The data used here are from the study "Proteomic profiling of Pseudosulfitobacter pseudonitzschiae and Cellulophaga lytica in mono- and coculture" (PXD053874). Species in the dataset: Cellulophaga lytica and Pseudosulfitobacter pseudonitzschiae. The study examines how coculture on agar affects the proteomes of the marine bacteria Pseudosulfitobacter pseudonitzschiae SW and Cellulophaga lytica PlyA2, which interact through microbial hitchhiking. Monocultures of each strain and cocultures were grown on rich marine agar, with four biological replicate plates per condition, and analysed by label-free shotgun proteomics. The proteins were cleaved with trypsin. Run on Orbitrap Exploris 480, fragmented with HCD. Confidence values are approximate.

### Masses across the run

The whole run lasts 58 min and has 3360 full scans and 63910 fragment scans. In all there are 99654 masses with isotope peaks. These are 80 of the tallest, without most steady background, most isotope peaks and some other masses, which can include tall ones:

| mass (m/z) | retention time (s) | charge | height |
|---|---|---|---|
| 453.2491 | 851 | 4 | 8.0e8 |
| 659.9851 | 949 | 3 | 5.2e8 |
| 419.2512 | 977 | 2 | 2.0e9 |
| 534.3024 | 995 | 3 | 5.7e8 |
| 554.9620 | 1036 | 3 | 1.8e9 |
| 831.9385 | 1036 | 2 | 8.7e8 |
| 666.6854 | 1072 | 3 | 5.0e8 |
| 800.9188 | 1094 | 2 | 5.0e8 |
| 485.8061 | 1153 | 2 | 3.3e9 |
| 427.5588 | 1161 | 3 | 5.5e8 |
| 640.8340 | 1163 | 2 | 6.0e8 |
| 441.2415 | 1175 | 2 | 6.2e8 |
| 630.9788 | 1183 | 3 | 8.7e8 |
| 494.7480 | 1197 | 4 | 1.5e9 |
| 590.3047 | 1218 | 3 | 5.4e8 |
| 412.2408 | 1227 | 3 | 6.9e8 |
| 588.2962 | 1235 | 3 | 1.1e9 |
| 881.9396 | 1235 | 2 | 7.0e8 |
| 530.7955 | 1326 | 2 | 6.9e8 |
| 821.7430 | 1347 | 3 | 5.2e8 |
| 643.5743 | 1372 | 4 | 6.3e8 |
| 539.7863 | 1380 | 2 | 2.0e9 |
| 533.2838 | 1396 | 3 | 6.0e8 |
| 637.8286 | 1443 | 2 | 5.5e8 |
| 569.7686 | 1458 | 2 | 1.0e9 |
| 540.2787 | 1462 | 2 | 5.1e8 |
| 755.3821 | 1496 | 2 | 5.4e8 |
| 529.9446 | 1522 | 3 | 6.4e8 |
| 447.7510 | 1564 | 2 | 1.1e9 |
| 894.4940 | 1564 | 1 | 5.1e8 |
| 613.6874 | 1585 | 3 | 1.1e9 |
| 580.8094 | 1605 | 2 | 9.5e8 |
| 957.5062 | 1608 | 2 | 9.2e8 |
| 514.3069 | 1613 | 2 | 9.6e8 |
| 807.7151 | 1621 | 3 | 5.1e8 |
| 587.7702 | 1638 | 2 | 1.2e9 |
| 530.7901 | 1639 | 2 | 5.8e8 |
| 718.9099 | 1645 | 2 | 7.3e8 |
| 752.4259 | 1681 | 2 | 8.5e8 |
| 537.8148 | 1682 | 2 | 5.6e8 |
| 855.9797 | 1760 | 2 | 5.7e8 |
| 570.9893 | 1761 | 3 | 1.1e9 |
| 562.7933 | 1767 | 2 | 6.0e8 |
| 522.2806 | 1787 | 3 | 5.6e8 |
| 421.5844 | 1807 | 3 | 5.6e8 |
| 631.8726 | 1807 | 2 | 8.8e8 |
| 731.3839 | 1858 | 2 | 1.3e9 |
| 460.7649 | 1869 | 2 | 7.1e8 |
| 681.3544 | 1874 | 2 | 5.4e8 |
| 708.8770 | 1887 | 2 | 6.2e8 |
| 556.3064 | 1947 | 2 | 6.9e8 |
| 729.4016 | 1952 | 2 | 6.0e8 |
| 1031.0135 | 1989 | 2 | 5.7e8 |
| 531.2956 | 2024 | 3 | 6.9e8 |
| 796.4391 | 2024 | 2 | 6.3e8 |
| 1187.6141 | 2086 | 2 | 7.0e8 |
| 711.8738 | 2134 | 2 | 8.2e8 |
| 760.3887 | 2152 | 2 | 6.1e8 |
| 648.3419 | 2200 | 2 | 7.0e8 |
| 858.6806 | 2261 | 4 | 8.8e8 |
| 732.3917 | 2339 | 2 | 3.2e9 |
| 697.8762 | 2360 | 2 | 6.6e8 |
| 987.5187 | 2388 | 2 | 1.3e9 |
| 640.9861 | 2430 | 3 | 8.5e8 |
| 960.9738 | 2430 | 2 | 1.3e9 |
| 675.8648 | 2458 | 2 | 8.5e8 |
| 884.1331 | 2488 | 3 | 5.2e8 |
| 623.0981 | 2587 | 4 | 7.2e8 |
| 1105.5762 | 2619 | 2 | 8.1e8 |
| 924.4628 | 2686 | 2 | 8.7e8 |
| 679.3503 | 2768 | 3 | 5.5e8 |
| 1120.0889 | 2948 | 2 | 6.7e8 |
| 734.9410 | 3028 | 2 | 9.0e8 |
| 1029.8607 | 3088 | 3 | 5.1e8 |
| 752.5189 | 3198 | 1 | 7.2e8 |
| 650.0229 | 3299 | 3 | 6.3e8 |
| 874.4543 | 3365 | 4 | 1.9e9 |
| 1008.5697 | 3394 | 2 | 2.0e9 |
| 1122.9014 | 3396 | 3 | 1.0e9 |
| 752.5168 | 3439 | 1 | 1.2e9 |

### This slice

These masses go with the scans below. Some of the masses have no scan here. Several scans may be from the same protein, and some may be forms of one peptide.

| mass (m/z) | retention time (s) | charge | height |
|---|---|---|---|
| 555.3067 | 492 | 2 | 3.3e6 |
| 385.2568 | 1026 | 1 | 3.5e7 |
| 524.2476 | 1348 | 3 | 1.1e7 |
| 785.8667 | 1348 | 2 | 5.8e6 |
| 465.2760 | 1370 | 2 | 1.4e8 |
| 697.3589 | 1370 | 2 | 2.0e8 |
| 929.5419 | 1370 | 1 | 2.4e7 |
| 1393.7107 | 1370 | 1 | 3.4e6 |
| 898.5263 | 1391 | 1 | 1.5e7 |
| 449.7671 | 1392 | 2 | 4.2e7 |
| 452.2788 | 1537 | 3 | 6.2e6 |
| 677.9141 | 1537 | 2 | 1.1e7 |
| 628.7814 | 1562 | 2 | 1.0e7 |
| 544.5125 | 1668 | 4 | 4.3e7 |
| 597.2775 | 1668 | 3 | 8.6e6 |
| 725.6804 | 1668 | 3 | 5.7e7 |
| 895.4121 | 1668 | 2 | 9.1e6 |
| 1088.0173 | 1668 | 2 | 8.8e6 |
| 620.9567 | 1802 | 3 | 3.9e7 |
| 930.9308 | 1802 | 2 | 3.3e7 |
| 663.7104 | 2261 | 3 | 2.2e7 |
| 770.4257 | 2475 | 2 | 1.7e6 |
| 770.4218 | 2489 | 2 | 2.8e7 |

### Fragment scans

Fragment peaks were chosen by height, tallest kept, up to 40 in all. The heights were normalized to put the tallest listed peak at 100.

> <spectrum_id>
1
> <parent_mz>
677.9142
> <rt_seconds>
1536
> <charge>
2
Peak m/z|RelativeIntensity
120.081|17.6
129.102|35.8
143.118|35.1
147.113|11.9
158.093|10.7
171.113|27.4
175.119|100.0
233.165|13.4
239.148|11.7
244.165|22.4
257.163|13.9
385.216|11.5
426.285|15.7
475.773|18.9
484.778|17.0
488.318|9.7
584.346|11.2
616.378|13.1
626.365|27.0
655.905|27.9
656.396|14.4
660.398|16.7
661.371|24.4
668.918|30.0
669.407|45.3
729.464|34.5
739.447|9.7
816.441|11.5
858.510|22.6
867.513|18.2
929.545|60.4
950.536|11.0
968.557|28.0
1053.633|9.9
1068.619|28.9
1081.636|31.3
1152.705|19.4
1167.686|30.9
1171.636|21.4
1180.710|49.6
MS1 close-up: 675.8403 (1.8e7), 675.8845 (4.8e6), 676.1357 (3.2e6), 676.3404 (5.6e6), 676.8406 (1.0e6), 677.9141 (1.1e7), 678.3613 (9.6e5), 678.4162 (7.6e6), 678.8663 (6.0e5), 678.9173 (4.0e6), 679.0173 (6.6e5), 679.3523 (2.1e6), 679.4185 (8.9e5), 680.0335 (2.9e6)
Top hit: AVVRAELQTLVR
Confidence: firm, 99%
Protein: Zinc-dependent metalloprotease (Celly_0681, F0RBB3)
Peaks accounted for: 143.118 [a2] | 158.093 [y1-NH3] | 171.113 [b2] | 175.119 [y1] | 257.163 [y2-NH3] | 426.285 [b4] | 475.773 [b9-H2O++] | 484.778 [b9++] | 488.318 [y4] | 584.346 [y10-NH3++] | 616.378 [y5] | 626.365 [b6] | 668.918 [parent-H2O++] | 669.407 [parent-NH3++] | 729.464 [y6] | 739.447 [b7] | 858.510 [y7] | 867.513 [b8] | 929.545 [y8] | 950.536 [b9-H2O] | 968.557 [b9] | 1068.619 [y9-NH3] | 1081.636 [b10] | 1167.686 [y10-NH3] | 1180.710 [b11]

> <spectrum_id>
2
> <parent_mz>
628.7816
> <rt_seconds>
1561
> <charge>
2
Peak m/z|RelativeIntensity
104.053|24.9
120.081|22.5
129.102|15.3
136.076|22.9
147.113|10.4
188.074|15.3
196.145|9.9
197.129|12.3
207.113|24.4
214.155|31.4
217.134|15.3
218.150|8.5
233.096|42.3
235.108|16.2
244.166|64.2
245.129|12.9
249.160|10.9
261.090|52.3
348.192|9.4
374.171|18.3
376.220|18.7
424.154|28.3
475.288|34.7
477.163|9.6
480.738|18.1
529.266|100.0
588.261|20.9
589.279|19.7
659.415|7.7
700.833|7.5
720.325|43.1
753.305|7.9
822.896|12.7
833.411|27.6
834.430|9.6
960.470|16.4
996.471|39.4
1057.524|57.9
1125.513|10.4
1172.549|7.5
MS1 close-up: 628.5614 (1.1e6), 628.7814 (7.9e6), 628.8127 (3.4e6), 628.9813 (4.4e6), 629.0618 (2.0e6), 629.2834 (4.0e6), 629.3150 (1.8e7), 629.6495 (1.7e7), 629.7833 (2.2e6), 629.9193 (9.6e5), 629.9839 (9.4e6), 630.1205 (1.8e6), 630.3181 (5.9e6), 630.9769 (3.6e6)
Top hit: MEYLMTEDPK
Confidence: firm, 99%
Protein: Zinc-dependent metalloprotease (Celly_0681, F0RBB3)
Peaks accounted for: 104.053 [immonium M] | 129.102 [y1-H2O] | 136.076 [immonium Y] | 147.113 [y1] | 233.096 [a2] | 244.166 [y2] | 261.090 [b2] | 424.154 [b3] | 477.163 [internal MTED] | 589.279 [y5] | 720.325 [y6] | 833.411 [y7] | 996.471 [y8] | 1125.513 [y9]

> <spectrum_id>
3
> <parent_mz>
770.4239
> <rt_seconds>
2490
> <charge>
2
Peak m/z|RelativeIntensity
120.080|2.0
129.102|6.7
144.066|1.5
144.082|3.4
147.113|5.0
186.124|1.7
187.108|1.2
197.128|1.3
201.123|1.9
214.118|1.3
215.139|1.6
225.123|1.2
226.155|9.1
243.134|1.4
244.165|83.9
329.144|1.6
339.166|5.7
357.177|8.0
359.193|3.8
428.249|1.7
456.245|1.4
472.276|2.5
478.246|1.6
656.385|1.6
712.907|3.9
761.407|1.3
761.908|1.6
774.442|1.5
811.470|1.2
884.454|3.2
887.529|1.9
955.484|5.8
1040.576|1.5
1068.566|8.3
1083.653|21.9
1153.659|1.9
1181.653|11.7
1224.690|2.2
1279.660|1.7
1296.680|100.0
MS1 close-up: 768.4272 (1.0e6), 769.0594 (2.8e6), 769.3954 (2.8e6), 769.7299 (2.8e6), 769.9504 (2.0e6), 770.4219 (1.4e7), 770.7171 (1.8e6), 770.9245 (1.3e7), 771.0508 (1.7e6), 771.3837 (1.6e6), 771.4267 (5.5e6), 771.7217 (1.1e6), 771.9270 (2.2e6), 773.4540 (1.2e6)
Top hit: DIQERIEAILDPK
Confidence: firm, 99%
Protein: Zinc-dependent metalloprotease (Celly_0681, F0RBB3)
Peaks accounted for: 129.102 [y1-H2O] | 147.113 [y1] | 201.123 [a2] | 226.155 [y2-H2O] | 244.165 [y2] | 339.166 [b3-H2O] | 357.177 [b3] | 359.193 [y3] | 472.276 [y4] | 478.246 [b8++] | 712.907 [y12++] | 761.908 [parent-NH3++] | 884.454 [b7] | 955.484 [b8] | 1040.576 [a9] | 1068.566 [b9] | 1153.659 [a10] | 1181.653 [b10] | 1279.660 [b11-NH3] | 1296.680 [b11]
Further peaks fit a co-eluting peptide: ELNVPVIALSQLSR [z=2] - 243.134 [b2] | 456.245 [b4] | 774.442 [y7] | 887.529 [y8] | 1083.653 [y10]

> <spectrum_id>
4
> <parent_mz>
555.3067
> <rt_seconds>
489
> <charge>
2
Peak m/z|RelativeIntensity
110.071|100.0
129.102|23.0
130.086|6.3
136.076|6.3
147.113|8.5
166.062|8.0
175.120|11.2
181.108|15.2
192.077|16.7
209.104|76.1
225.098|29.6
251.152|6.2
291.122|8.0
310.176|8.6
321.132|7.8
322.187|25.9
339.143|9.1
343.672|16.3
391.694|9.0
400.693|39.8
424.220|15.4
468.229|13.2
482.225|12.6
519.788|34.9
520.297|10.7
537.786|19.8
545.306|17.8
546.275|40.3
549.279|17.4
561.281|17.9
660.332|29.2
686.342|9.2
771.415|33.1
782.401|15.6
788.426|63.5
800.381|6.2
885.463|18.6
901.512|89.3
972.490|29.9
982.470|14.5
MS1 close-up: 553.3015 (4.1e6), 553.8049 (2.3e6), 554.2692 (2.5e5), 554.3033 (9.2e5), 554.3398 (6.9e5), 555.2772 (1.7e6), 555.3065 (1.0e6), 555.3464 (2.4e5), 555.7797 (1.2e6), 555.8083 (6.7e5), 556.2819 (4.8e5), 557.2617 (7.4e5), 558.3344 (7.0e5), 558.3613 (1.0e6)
Top hit: AHLKDIQER
Confidence: firm, 99%
Protein: Zinc-dependent metalloprotease (Celly_0681, F0RBB3)
Peaks accounted for: 110.071 [immonium H] | 175.120 [y1] | 181.108 [a2] | 209.104 [b2] | 251.152 [internal HL] | 322.187 [b3] | 519.788 [y8++] | 545.306 [y4] | 660.332 [y5] | 788.426 [y6] | 901.512 [y7]
Further peaks fit a co-eluting peptide: HSNPLHNYK [z=2] - 147.113 [y1] | 225.098 [b2] | 310.176 [y2] | 339.143 [b3] | 424.220 [y3] | 549.279 [b5] | 561.281 [y4] | 686.342 [b6] | 771.415 [y6] | 800.381 [b7] | 885.463 [y7] | 972.490 [y8]

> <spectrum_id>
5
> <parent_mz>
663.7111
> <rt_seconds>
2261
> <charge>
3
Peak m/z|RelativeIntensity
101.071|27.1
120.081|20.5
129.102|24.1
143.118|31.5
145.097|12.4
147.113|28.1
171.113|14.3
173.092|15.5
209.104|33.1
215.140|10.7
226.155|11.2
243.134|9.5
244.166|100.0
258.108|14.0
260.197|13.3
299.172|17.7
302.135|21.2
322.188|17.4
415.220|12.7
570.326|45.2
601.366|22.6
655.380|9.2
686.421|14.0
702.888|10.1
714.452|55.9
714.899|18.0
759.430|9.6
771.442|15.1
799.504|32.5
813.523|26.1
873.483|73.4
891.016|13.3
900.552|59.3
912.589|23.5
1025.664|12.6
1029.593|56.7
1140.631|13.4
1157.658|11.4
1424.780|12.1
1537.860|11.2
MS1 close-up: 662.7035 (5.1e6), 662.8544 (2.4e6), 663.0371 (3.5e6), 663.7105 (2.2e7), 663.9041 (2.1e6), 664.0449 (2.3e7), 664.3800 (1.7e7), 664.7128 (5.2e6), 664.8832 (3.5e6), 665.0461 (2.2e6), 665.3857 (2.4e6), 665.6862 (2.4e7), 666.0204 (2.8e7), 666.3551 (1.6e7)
Against scan 3, this peptide measures about 449.28 Da heavier. The peaks in common include scan 3's y1 and y2. Moved by the same mass, divided by the ion's charge: scan 3's b8++ to 702.888 (b12++ here).
Top hit: AHLKDIQERIEAILDPK
Confidence: good, 90%
Protein: Zinc-dependent metalloprotease (Celly_0681, F0RBB3)
Peaks accounted for: 101.071 [immonium Q] | 129.102 [y1-H2O] | 147.113 [y1] | 209.104 [b2] | 226.155 [y2-H2O] | 244.166 [y2] | 322.188 [b3] | 702.888 [b12++] | 759.430 [b13++] | 873.483 [b15++] | 891.016 [y15++]
Further peaks fit a co-eluting peptide: TAELLLQINAIK [z=2] - 173.092 [b2] | 260.197 [y2] | 302.135 [b3] | 415.220 [b4] | 686.421 [y6] | 799.504 [y7] | 912.589 [y8]

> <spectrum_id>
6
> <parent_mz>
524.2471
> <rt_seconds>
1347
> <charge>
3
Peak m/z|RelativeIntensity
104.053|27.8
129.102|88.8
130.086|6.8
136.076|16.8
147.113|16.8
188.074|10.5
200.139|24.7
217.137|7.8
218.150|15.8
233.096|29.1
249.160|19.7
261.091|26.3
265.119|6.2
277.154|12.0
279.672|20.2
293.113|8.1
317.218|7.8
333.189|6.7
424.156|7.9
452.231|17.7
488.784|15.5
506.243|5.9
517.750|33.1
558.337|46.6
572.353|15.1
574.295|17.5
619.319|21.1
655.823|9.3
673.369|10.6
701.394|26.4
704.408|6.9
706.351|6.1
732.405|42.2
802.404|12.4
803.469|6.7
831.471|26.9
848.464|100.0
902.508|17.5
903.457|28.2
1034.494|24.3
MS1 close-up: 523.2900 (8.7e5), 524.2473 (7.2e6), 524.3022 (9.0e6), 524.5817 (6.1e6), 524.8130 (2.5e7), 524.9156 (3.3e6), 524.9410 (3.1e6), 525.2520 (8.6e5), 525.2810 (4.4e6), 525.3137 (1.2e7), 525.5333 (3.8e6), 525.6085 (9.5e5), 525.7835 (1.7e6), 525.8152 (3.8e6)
Against scan 2, the neutral mass is about 314.17 Da heavier. Shared peaks include that scan's b2 and b3. Shifted by that mass: that scan's y2 to 558.337 (y5 here), y5 to 903.457 (y8 here), y6 to 1034.494 (y9 here).
Top hit: MEYLMTEDPKASR
Confidence: firm, 99%
Protein: Zinc-dependent metalloprotease (Celly_0681, F0RBB3)
Peaks accounted for: 104.053 [immonium M] | 136.076 [immonium Y] | 233.096 [a2] | 261.091 [b2] | 279.672 [y5++] | 333.189 [y3] | 424.156 [b3] | 452.231 [y8++] | 517.750 [y9++] | 558.337 [y5] | 574.295 [y10++] | 655.823 [y11++] | 673.369 [y6] | 802.404 [y7] | 903.457 [y8] | 1034.494 [y9]
Further peaks fit a co-eluting peptide: RSDFIIVAK [z=2] - 147.113 [y1] | 218.150 [y2] | 317.218 [y3] | 619.319 [b5] | 732.405 [b6] | 831.471 [b7] | 902.508 [b8]

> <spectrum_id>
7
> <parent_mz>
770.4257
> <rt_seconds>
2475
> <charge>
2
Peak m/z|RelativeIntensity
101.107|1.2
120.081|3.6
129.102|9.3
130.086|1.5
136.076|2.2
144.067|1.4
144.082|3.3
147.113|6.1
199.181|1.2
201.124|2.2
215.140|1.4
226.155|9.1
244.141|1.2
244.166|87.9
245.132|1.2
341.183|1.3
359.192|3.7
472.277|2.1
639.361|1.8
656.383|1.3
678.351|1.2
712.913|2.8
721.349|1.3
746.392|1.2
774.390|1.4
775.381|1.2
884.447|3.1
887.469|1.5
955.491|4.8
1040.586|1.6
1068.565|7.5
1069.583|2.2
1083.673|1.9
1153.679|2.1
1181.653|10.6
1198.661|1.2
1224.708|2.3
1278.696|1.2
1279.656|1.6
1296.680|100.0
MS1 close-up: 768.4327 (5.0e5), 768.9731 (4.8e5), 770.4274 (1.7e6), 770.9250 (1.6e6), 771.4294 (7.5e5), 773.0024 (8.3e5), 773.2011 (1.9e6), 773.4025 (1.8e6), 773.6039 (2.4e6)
Same precursor as scan 3 and at about the same time. Shared peaks include scan 3's b9, b10, b11, y1, y2, y3, y4 and y12++.
Top hit: DIQERIEAILDPK
Confidence: firm, 99%
Protein: Zinc-dependent metalloprotease (Celly_0681, F0RBB3)
Peaks accounted for: 101.107 [immonium K] | 129.102 [y1-H2O] | 130.086 [y1-NH3] | 147.113 [y1] | 201.124 [a2] | 226.155 [y2-H2O] | 244.166 [y2] | 341.183 [y3-H2O] | 359.192 [y3] | 472.277 [y4] | 712.913 [y12++] | 884.447 [b7] | 955.491 [b8] | 1068.565 [b9] | 1181.653 [b10] | 1279.656 [b11-NH3] | 1296.680 [b11]

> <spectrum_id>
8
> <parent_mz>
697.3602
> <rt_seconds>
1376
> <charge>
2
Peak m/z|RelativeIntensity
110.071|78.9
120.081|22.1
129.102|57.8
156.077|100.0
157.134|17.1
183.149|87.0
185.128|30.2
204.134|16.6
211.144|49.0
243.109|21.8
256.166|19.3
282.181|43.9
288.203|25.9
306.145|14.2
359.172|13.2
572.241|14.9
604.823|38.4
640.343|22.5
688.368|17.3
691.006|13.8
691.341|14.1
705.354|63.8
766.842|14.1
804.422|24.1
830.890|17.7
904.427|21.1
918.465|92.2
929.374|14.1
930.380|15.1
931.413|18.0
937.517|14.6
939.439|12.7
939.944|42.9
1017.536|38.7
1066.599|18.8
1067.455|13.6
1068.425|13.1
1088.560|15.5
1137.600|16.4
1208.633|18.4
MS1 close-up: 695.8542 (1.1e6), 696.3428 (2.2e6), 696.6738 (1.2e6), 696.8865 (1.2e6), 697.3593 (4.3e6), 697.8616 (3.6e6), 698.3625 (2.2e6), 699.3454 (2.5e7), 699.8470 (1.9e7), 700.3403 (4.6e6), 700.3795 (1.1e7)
Top hit: FGTAVNVSQSDIR
Confidence: firm, 99%
Protein: Zinc-dependent metalloprotease (Celly_0681, F0RBB3)
Peaks accounted for: 120.081 [immonium F] | 288.203 [y2] | 306.145 [b3] | 359.172 [b4-H2O] | 705.354 [y6] | 804.422 [y7] | 918.465 [y8] | 1017.536 [y9] | 1088.560 [y10]

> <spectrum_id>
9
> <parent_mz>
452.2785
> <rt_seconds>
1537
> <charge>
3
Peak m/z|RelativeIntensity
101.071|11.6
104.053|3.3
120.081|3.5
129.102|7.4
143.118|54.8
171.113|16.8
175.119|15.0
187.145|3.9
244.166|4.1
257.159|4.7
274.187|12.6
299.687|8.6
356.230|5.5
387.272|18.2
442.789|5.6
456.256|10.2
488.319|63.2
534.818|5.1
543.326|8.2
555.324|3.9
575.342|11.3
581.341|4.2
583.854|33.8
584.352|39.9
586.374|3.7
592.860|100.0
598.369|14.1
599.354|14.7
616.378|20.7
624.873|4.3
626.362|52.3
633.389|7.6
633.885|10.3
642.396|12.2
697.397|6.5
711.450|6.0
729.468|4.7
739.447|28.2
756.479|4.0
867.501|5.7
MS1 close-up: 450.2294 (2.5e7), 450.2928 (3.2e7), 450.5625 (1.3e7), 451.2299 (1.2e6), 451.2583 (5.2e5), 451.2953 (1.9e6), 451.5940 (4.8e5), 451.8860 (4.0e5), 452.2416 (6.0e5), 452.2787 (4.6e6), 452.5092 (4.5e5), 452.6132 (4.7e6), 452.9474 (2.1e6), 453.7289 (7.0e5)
Same neutral mass as scan 1, at another charge and at about the same time. Shared peaks include scan 1's b2, b6, b7, b8, y1, y4, y5 and y6.
Top hit: AVVRAELQTLVR
Confidence: firm, 99%
Protein: Zinc-dependent metalloprotease (Celly_0681, F0RBB3)
Peaks accounted for: 101.071 [immonium Q] | 143.118 [a2] | 171.113 [b2] | 175.119 [y1] | 257.159 [y2-NH3] | 274.187 [y2] | 299.687 [y5-H2O++] | 356.230 [y6-H2O++] | 387.272 [y3] | 456.256 [internal VRAE] | 488.319 [y4] | 543.326 [y9++] | 583.854 [y10-H2O++] | 584.352 [y10-NH3++] | 592.860 [y10++] | 598.369 [y5-H2O] | 599.354 [y5-NH3] | 616.378 [y5] | 626.362 [b6] | 633.389 [y11-H2O++] | 633.885 [y11-NH3++] | 642.396 [y11++] | 711.450 [y6-H2O] | 729.468 [y6] | 739.447 [b7] | 867.501 [b8]

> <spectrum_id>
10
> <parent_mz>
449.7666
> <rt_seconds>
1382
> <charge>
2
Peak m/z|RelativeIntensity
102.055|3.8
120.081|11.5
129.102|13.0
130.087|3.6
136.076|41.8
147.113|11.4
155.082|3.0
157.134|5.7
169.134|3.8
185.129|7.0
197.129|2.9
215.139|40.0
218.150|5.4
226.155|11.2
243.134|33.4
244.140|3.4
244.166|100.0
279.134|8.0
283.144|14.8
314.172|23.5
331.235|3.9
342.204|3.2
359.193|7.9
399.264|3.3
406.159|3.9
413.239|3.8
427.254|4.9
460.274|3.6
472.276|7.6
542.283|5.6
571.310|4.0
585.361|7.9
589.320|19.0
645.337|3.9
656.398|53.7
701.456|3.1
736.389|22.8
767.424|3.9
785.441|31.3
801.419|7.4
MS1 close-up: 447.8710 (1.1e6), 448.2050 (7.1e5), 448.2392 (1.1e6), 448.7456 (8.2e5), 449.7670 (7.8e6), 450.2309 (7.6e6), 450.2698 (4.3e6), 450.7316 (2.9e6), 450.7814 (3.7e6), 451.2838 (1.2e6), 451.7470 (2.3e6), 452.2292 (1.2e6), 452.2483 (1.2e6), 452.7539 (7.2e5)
Compared with scan 3, the neutral mass is about 641.31 Da lighter. Recurring here: that scan's y1, y2, y3 and y4. Moved by the same mass: scan 3's b7 to 243.134 (b2 here), b8 to 314.172 (b3 here), b9 to 427.254 (b4 here).
Top hit: IEAILDPK
Confidence: firm, 99%
Protein: Zinc-dependent metalloprotease (Celly_0681, F0RBB3)
Peaks accounted for: 102.055 [immonium E] | 129.102 [y1-H2O] | 130.087 [y1-NH3] | 147.113 [y1] | 157.134 [internal AI-CO] | 185.129 [internal AI] | 215.139 [a2] | 226.155 [y2-H2O] | 243.134 [b2] | 244.166 [y2] | 314.172 [b3] | 342.204 [internal ILD] | 359.193 [y3] | 399.264 [a4] | 413.239 [internal AILD] | 427.254 [b4] | 472.276 [y4] | 585.361 [y5] | 656.398 [y6] | 767.424 [y7-H2O] | 785.441 [y7]
Further peaks fit a co-eluting peptide: YFEELAK [z=2] - 218.150 [y2] | 331.235 [y3] | 460.274 [y4] | 589.320 [y5] | 736.389 [y6]

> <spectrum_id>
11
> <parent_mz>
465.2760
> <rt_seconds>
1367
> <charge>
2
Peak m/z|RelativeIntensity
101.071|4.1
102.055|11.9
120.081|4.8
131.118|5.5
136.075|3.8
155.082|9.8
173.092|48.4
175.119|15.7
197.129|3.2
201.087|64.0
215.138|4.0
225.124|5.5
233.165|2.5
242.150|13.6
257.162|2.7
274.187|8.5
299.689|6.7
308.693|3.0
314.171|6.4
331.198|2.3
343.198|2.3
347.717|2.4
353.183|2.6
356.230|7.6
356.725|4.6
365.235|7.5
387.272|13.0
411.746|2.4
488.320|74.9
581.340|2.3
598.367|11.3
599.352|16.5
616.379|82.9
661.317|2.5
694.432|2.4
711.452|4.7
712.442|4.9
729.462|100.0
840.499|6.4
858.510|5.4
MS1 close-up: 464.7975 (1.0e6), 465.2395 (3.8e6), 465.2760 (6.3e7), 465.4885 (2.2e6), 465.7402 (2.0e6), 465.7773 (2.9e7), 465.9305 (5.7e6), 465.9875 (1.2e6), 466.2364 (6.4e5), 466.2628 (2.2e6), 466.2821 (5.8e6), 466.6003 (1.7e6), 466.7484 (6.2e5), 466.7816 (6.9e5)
Compared with scan 9, the neutral mass is about 425.28 Da lighter. Shared peaks include scan 9's y1, y2, y3, y4, y5 and y6. Shifted by that mass: scan 9's b6 to 201.087 (b2 here), b7 to 314.171 (b3 here).
Top hit: AELQTLVR
Confidence: firm, 99%
Protein: Zinc-dependent metalloprotease (Celly_0681, F0RBB3)
Peaks accounted for: 101.071 [immonium Q] | 102.055 [immonium E] | 173.092 [a2] | 175.119 [y1] | 197.129 [internal TL-H2O] | 201.087 [b2] | 215.138 [internal TL] | 242.150 [internal LQ] | 257.162 [y2-NH3] | 274.187 [y2] | 299.689 [y5-H2O++] | 308.693 [y5++] | 314.171 [b3] | 343.198 [internal LQT] | 356.230 [y6-H2O++] | 356.725 [y6-NH3++] | 365.235 [y6++] | 387.272 [y3] | 488.320 [y4] | 598.367 [y5-H2O] | 599.352 [y5-NH3] | 616.379 [y5] | 711.452 [y6-H2O] | 712.442 [y6-NH3] | 729.462 [y6] | 840.499 [y7-H2O] | 858.510 [y7]

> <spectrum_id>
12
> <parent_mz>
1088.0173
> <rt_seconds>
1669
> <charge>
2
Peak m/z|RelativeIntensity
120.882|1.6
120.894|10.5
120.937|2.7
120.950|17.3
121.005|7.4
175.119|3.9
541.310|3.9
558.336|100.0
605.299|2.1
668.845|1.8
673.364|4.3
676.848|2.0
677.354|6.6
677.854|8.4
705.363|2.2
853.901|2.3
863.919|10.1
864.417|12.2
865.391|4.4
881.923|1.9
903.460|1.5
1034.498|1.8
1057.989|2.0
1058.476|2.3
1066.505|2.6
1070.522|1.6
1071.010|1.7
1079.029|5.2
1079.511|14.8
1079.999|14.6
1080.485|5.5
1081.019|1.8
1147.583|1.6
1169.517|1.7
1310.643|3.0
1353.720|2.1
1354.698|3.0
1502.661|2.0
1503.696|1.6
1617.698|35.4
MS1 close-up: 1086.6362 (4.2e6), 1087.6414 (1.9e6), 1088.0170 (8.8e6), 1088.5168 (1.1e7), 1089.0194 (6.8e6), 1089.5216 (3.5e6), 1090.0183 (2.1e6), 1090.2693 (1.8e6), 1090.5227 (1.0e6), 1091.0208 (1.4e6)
Relative to scan 6, the neutral mass is about 604.30 Da heavier. Shared peaks include scan 6's y5, y6, y8 and y9. Shifted by that mass: that scan's b2 to 865.391 (b7 here).
Top hit: AYVDRMEYLMTEDPKASR
Confidence: firm, 99%
Protein: Zinc-dependent metalloprotease (Celly_0681, F0RBB3)
Peaks accounted for: 175.119 [y1] | 541.310 [y5-NH3] | 558.336 [y5] | 605.299 [b5] | 673.364 [y6] | 863.919 [y14++] | 864.417 [y14++ iso1] | 865.391 [b7] | 903.460 [y8] | 1034.498 [y9] | 1079.511 [parent-NH3++] | 1147.583 [y10] | 1310.643 [y11] | 1502.661 [b12] | 1617.698 [b13]

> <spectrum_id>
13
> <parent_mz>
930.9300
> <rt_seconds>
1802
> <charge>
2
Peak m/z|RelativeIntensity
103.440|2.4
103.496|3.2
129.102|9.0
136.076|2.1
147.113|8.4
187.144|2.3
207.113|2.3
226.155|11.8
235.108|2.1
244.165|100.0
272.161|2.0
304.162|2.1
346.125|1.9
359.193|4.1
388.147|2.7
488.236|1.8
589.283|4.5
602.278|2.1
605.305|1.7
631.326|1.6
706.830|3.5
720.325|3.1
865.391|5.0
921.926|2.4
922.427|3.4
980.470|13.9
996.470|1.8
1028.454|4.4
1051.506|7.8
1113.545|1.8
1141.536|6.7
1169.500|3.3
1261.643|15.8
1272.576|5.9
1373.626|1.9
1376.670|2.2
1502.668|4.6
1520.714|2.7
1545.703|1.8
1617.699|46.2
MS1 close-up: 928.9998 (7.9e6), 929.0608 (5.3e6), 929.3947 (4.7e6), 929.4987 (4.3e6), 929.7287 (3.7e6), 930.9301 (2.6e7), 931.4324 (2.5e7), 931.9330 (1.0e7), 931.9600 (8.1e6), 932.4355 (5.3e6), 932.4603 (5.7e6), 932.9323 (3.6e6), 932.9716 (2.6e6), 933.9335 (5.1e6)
Compared with scan 12, this peptide measures about 314.17 Da lighter. Recurring here: that scan's b5, b7, b12 and b13. Moved by the same mass: scan 12's y5 to 244.165 (y2 here), y6 to 359.193 (y3 here), y8 to 589.283 (y5 here), y9 to 720.325 (y6 here), y11 to 996.470 (y8 here).
Top hit: AYVDRMEYLMTEDPK
Confidence: firm, 99%
Protein: Zinc-dependent metalloprotease (Celly_0681, F0RBB3)
Peaks accounted for: 129.102 [y1-H2O] | 136.076 [immonium Y] | 147.113 [y1] | 207.113 [a2] | 226.155 [y2-H2O] | 235.108 [b2] | 244.165 [y2] | 346.125 [internal TED] | 359.193 [y3] | 488.236 [y4] | 589.283 [y5] | 605.305 [b5] | 706.830 [y11++] | 720.325 [y6] | 865.391 [b7] | 921.926 [parent-H2O++] | 922.427 [parent-H2O++ iso1] | 996.470 [y8] | 1028.454 [b8] | 1113.545 [a9] | 1141.536 [b9] | 1272.576 [b10] | 1373.626 [b11] | 1502.668 [b12] | 1617.699 [b13]

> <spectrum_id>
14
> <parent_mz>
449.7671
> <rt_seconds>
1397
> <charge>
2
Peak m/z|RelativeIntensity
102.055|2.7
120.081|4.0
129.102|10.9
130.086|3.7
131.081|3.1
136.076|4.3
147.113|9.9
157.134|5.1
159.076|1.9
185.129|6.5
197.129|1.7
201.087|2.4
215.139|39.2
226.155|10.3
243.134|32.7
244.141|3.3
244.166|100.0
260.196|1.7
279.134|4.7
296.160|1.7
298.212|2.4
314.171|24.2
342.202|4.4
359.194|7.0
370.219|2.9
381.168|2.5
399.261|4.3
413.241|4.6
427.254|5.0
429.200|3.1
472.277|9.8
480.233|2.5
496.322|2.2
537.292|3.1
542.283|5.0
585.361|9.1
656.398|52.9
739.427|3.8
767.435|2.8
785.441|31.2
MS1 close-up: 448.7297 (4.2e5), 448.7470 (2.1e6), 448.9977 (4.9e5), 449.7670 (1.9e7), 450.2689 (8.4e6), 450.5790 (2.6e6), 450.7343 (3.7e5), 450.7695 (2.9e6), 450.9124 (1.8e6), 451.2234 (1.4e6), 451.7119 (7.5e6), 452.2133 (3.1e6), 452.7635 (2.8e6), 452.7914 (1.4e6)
The same precursor as scan 10 and at about the same time. Shared peaks include scan 10's b4, y1, y2, y3, y4, y5, y6 and y7.
Top hit: IEAILDPK
Confidence: firm, 99%
Protein: Zinc-dependent metalloprotease (Celly_0681, F0RBB3)
Peaks accounted for: 102.055 [immonium E] | 129.102 [y1-H2O] | 130.086 [y1-NH3] | 147.113 [y1] | 157.134 [internal AI-CO] | 185.129 [internal AI] | 201.087 [internal EA] | 215.139 [a2] | 226.155 [y2-H2O] | 243.134 [b2] | 244.166 [y2] | 296.160 [b3-H2O] | 298.212 [internal AIL] | 314.171 [b3] | 342.202 [internal ILD] | 359.194 [y3] | 399.261 [a4] | 413.241 [internal AILD] | 427.254 [b4] | 472.277 [y4] | 585.361 [y5] | 656.398 [y6] | 767.435 [y7-H2O] | 785.441 [y7]

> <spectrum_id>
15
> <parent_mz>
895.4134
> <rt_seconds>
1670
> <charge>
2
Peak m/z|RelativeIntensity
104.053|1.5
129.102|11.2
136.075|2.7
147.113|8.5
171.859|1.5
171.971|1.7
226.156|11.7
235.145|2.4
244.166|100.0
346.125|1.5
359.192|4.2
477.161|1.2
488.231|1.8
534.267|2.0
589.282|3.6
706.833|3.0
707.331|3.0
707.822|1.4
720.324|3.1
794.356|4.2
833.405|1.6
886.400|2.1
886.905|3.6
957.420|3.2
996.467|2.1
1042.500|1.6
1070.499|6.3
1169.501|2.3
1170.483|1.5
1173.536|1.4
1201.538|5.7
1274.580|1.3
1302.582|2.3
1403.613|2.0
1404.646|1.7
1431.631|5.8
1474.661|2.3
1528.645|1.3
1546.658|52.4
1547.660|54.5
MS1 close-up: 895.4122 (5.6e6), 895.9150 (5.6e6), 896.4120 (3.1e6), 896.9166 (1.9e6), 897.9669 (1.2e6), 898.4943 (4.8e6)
Compared with scan 13, the neutral mass is about 71.03 Da lighter. The peaks in common include scan 13's y1, y2, y3, y4, y5, y6, y8 and y11++. Moved by the same mass: that scan's b5 to 534.267 (b4 here), b7 to 794.356 (b6 here), b8 to 957.420 (b7 here), b9 to 1070.499 (b8 here), b10 to 1201.538 (b9 here).
Top hit: YVDRMEYLMTEDPK
Confidence: firm, 99%
Protein: Zinc-dependent metalloprotease (Celly_0681, F0RBB3)
Peaks accounted for: 104.053 [immonium M] | 129.102 [y1-H2O] | 136.075 [immonium Y] | 147.113 [y1] | 226.156 [y2-H2O] | 235.145 [a2] | 244.166 [y2] | 346.125 [internal TED] | 359.192 [y3] | 488.231 [y4] | 534.267 [b4] | 589.282 [y5] | 706.833 [y11++] | 707.331 [y11++ iso1] | 720.324 [y6] | 794.356 [b6] | 833.405 [y7] | 886.400 [parent-H2O++] | 886.905 [parent-NH3++] | 957.420 [b7] | 996.467 [y8] | 1042.500 [a8] | 1070.499 [b8] | 1201.538 [b9] | 1302.582 [b10] | 1431.631 [b11] | 1528.645 [b12-H2O] | 1546.658 [b12] | 1547.660 [b12 iso1]

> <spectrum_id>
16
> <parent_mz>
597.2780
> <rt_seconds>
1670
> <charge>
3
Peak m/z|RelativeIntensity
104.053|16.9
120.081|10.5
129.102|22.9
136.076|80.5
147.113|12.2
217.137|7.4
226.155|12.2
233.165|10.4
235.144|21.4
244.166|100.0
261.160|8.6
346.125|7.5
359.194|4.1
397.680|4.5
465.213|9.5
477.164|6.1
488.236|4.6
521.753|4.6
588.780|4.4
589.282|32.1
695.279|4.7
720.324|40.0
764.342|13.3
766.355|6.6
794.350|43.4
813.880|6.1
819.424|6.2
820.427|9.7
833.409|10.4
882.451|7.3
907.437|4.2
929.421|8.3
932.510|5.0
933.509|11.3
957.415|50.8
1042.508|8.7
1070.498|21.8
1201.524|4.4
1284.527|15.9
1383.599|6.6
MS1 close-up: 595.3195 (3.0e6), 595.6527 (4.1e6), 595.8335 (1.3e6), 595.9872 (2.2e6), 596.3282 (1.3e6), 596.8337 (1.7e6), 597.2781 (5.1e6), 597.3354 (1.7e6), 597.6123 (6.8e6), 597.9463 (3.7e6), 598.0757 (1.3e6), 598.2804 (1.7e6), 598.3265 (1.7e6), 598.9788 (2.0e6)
The same neutral mass as scan 15, in a different charge state and at about the same time. The peaks in common include scan 15's b8, y1, y2, y3, y4, y5, y6 and y7.
Top hit: YVDRMEYLMTEDPK
Confidence: firm, 99%
Protein: Zinc-dependent metalloprotease (Celly_0681, F0RBB3)
Peaks accounted for: 104.053 [immonium M] | 129.102 [y1-H2O] | 136.076 [immonium Y] | 147.113 [y1] | 226.155 [y2-H2O] | 235.144 [a2] | 244.166 [y2] | 346.125 [internal TED] | 359.194 [y3] | 397.680 [b6++] | 477.164 [internal MTED] | 488.236 [y4] | 589.282 [y5] | 720.324 [y6] | 764.342 [y12++] | 766.355 [a6] | 794.350 [b6] | 813.880 [y13++] | 833.409 [y7] | 929.421 [a7] | 957.415 [b7] | 1042.508 [a8] | 1070.498 [b8]

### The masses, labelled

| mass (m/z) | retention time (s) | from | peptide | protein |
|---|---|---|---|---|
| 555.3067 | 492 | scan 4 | AHLKDIQER | Zinc-dependent metalloprotease (F0RBB3) |
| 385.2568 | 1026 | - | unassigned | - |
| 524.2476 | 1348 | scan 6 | MEYLMTEDPKASR | Zinc-dependent metalloprotease (F0RBB3) |
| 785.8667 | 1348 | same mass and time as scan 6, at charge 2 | MEYLMTEDPKASR | Zinc-dependent metalloprotease (F0RBB3) |
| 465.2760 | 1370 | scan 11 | AELQTLVR | Zinc-dependent metalloprotease (F0RBB3) |
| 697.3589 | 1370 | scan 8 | FGTAVNVSQSDIR | Zinc-dependent metalloprotease (F0RBB3) |
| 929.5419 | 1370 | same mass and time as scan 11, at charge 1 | AELQTLVR | Zinc-dependent metalloprotease (F0RBB3) |
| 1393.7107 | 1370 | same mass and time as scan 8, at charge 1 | FGTAVNVSQSDIR | Zinc-dependent metalloprotease (F0RBB3) |
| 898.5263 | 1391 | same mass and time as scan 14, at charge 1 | IEAILDPK | Zinc-dependent metalloprotease (F0RBB3) |
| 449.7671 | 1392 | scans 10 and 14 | IEAILDPK | Zinc-dependent metalloprotease (F0RBB3) |
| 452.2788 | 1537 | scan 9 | AVVRAELQTLVR | Zinc-dependent metalloprotease (F0RBB3) |
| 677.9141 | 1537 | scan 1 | AVVRAELQTLVR | Zinc-dependent metalloprotease (F0RBB3) |
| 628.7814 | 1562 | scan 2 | MEYLMTEDPK | Zinc-dependent metalloprotease (F0RBB3) |
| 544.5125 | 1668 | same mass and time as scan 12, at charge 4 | AYVDRMEYLMTEDPKASR | Zinc-dependent metalloprotease (F0RBB3) |
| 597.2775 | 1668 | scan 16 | YVDRMEYLMTEDPK | Zinc-dependent metalloprotease (F0RBB3) |
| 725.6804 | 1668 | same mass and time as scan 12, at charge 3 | AYVDRMEYLMTEDPKASR | Zinc-dependent metalloprotease (F0RBB3) |
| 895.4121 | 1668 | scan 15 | YVDRMEYLMTEDPK | Zinc-dependent metalloprotease (F0RBB3) |
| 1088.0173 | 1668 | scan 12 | AYVDRMEYLMTEDPKASR | Zinc-dependent metalloprotease (F0RBB3) |
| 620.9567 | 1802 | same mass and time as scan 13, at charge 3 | AYVDRMEYLMTEDPK | Zinc-dependent metalloprotease (F0RBB3) |
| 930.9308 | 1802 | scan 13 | AYVDRMEYLMTEDPK | Zinc-dependent metalloprotease (F0RBB3) |
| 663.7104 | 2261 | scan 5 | AHLKDIQERIEAILDPK | Zinc-dependent metalloprotease (F0RBB3) |
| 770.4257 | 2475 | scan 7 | DIQERIEAILDPK | Zinc-dependent metalloprotease (F0RBB3) |
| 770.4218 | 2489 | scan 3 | DIQERIEAILDPK | Zinc-dependent metalloprotease (F0RBB3) |

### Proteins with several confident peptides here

- Scans 1, 2, 3, 4, 5, 6, 7, 8, 9, 10, 11, 12, 13, 14, 15 and 16: 12 peptides of Zinc-dependent metalloprotease (Celly_0681, F0RBB3). These scans cover residues 753-795 and 810-826 of its 826 residues.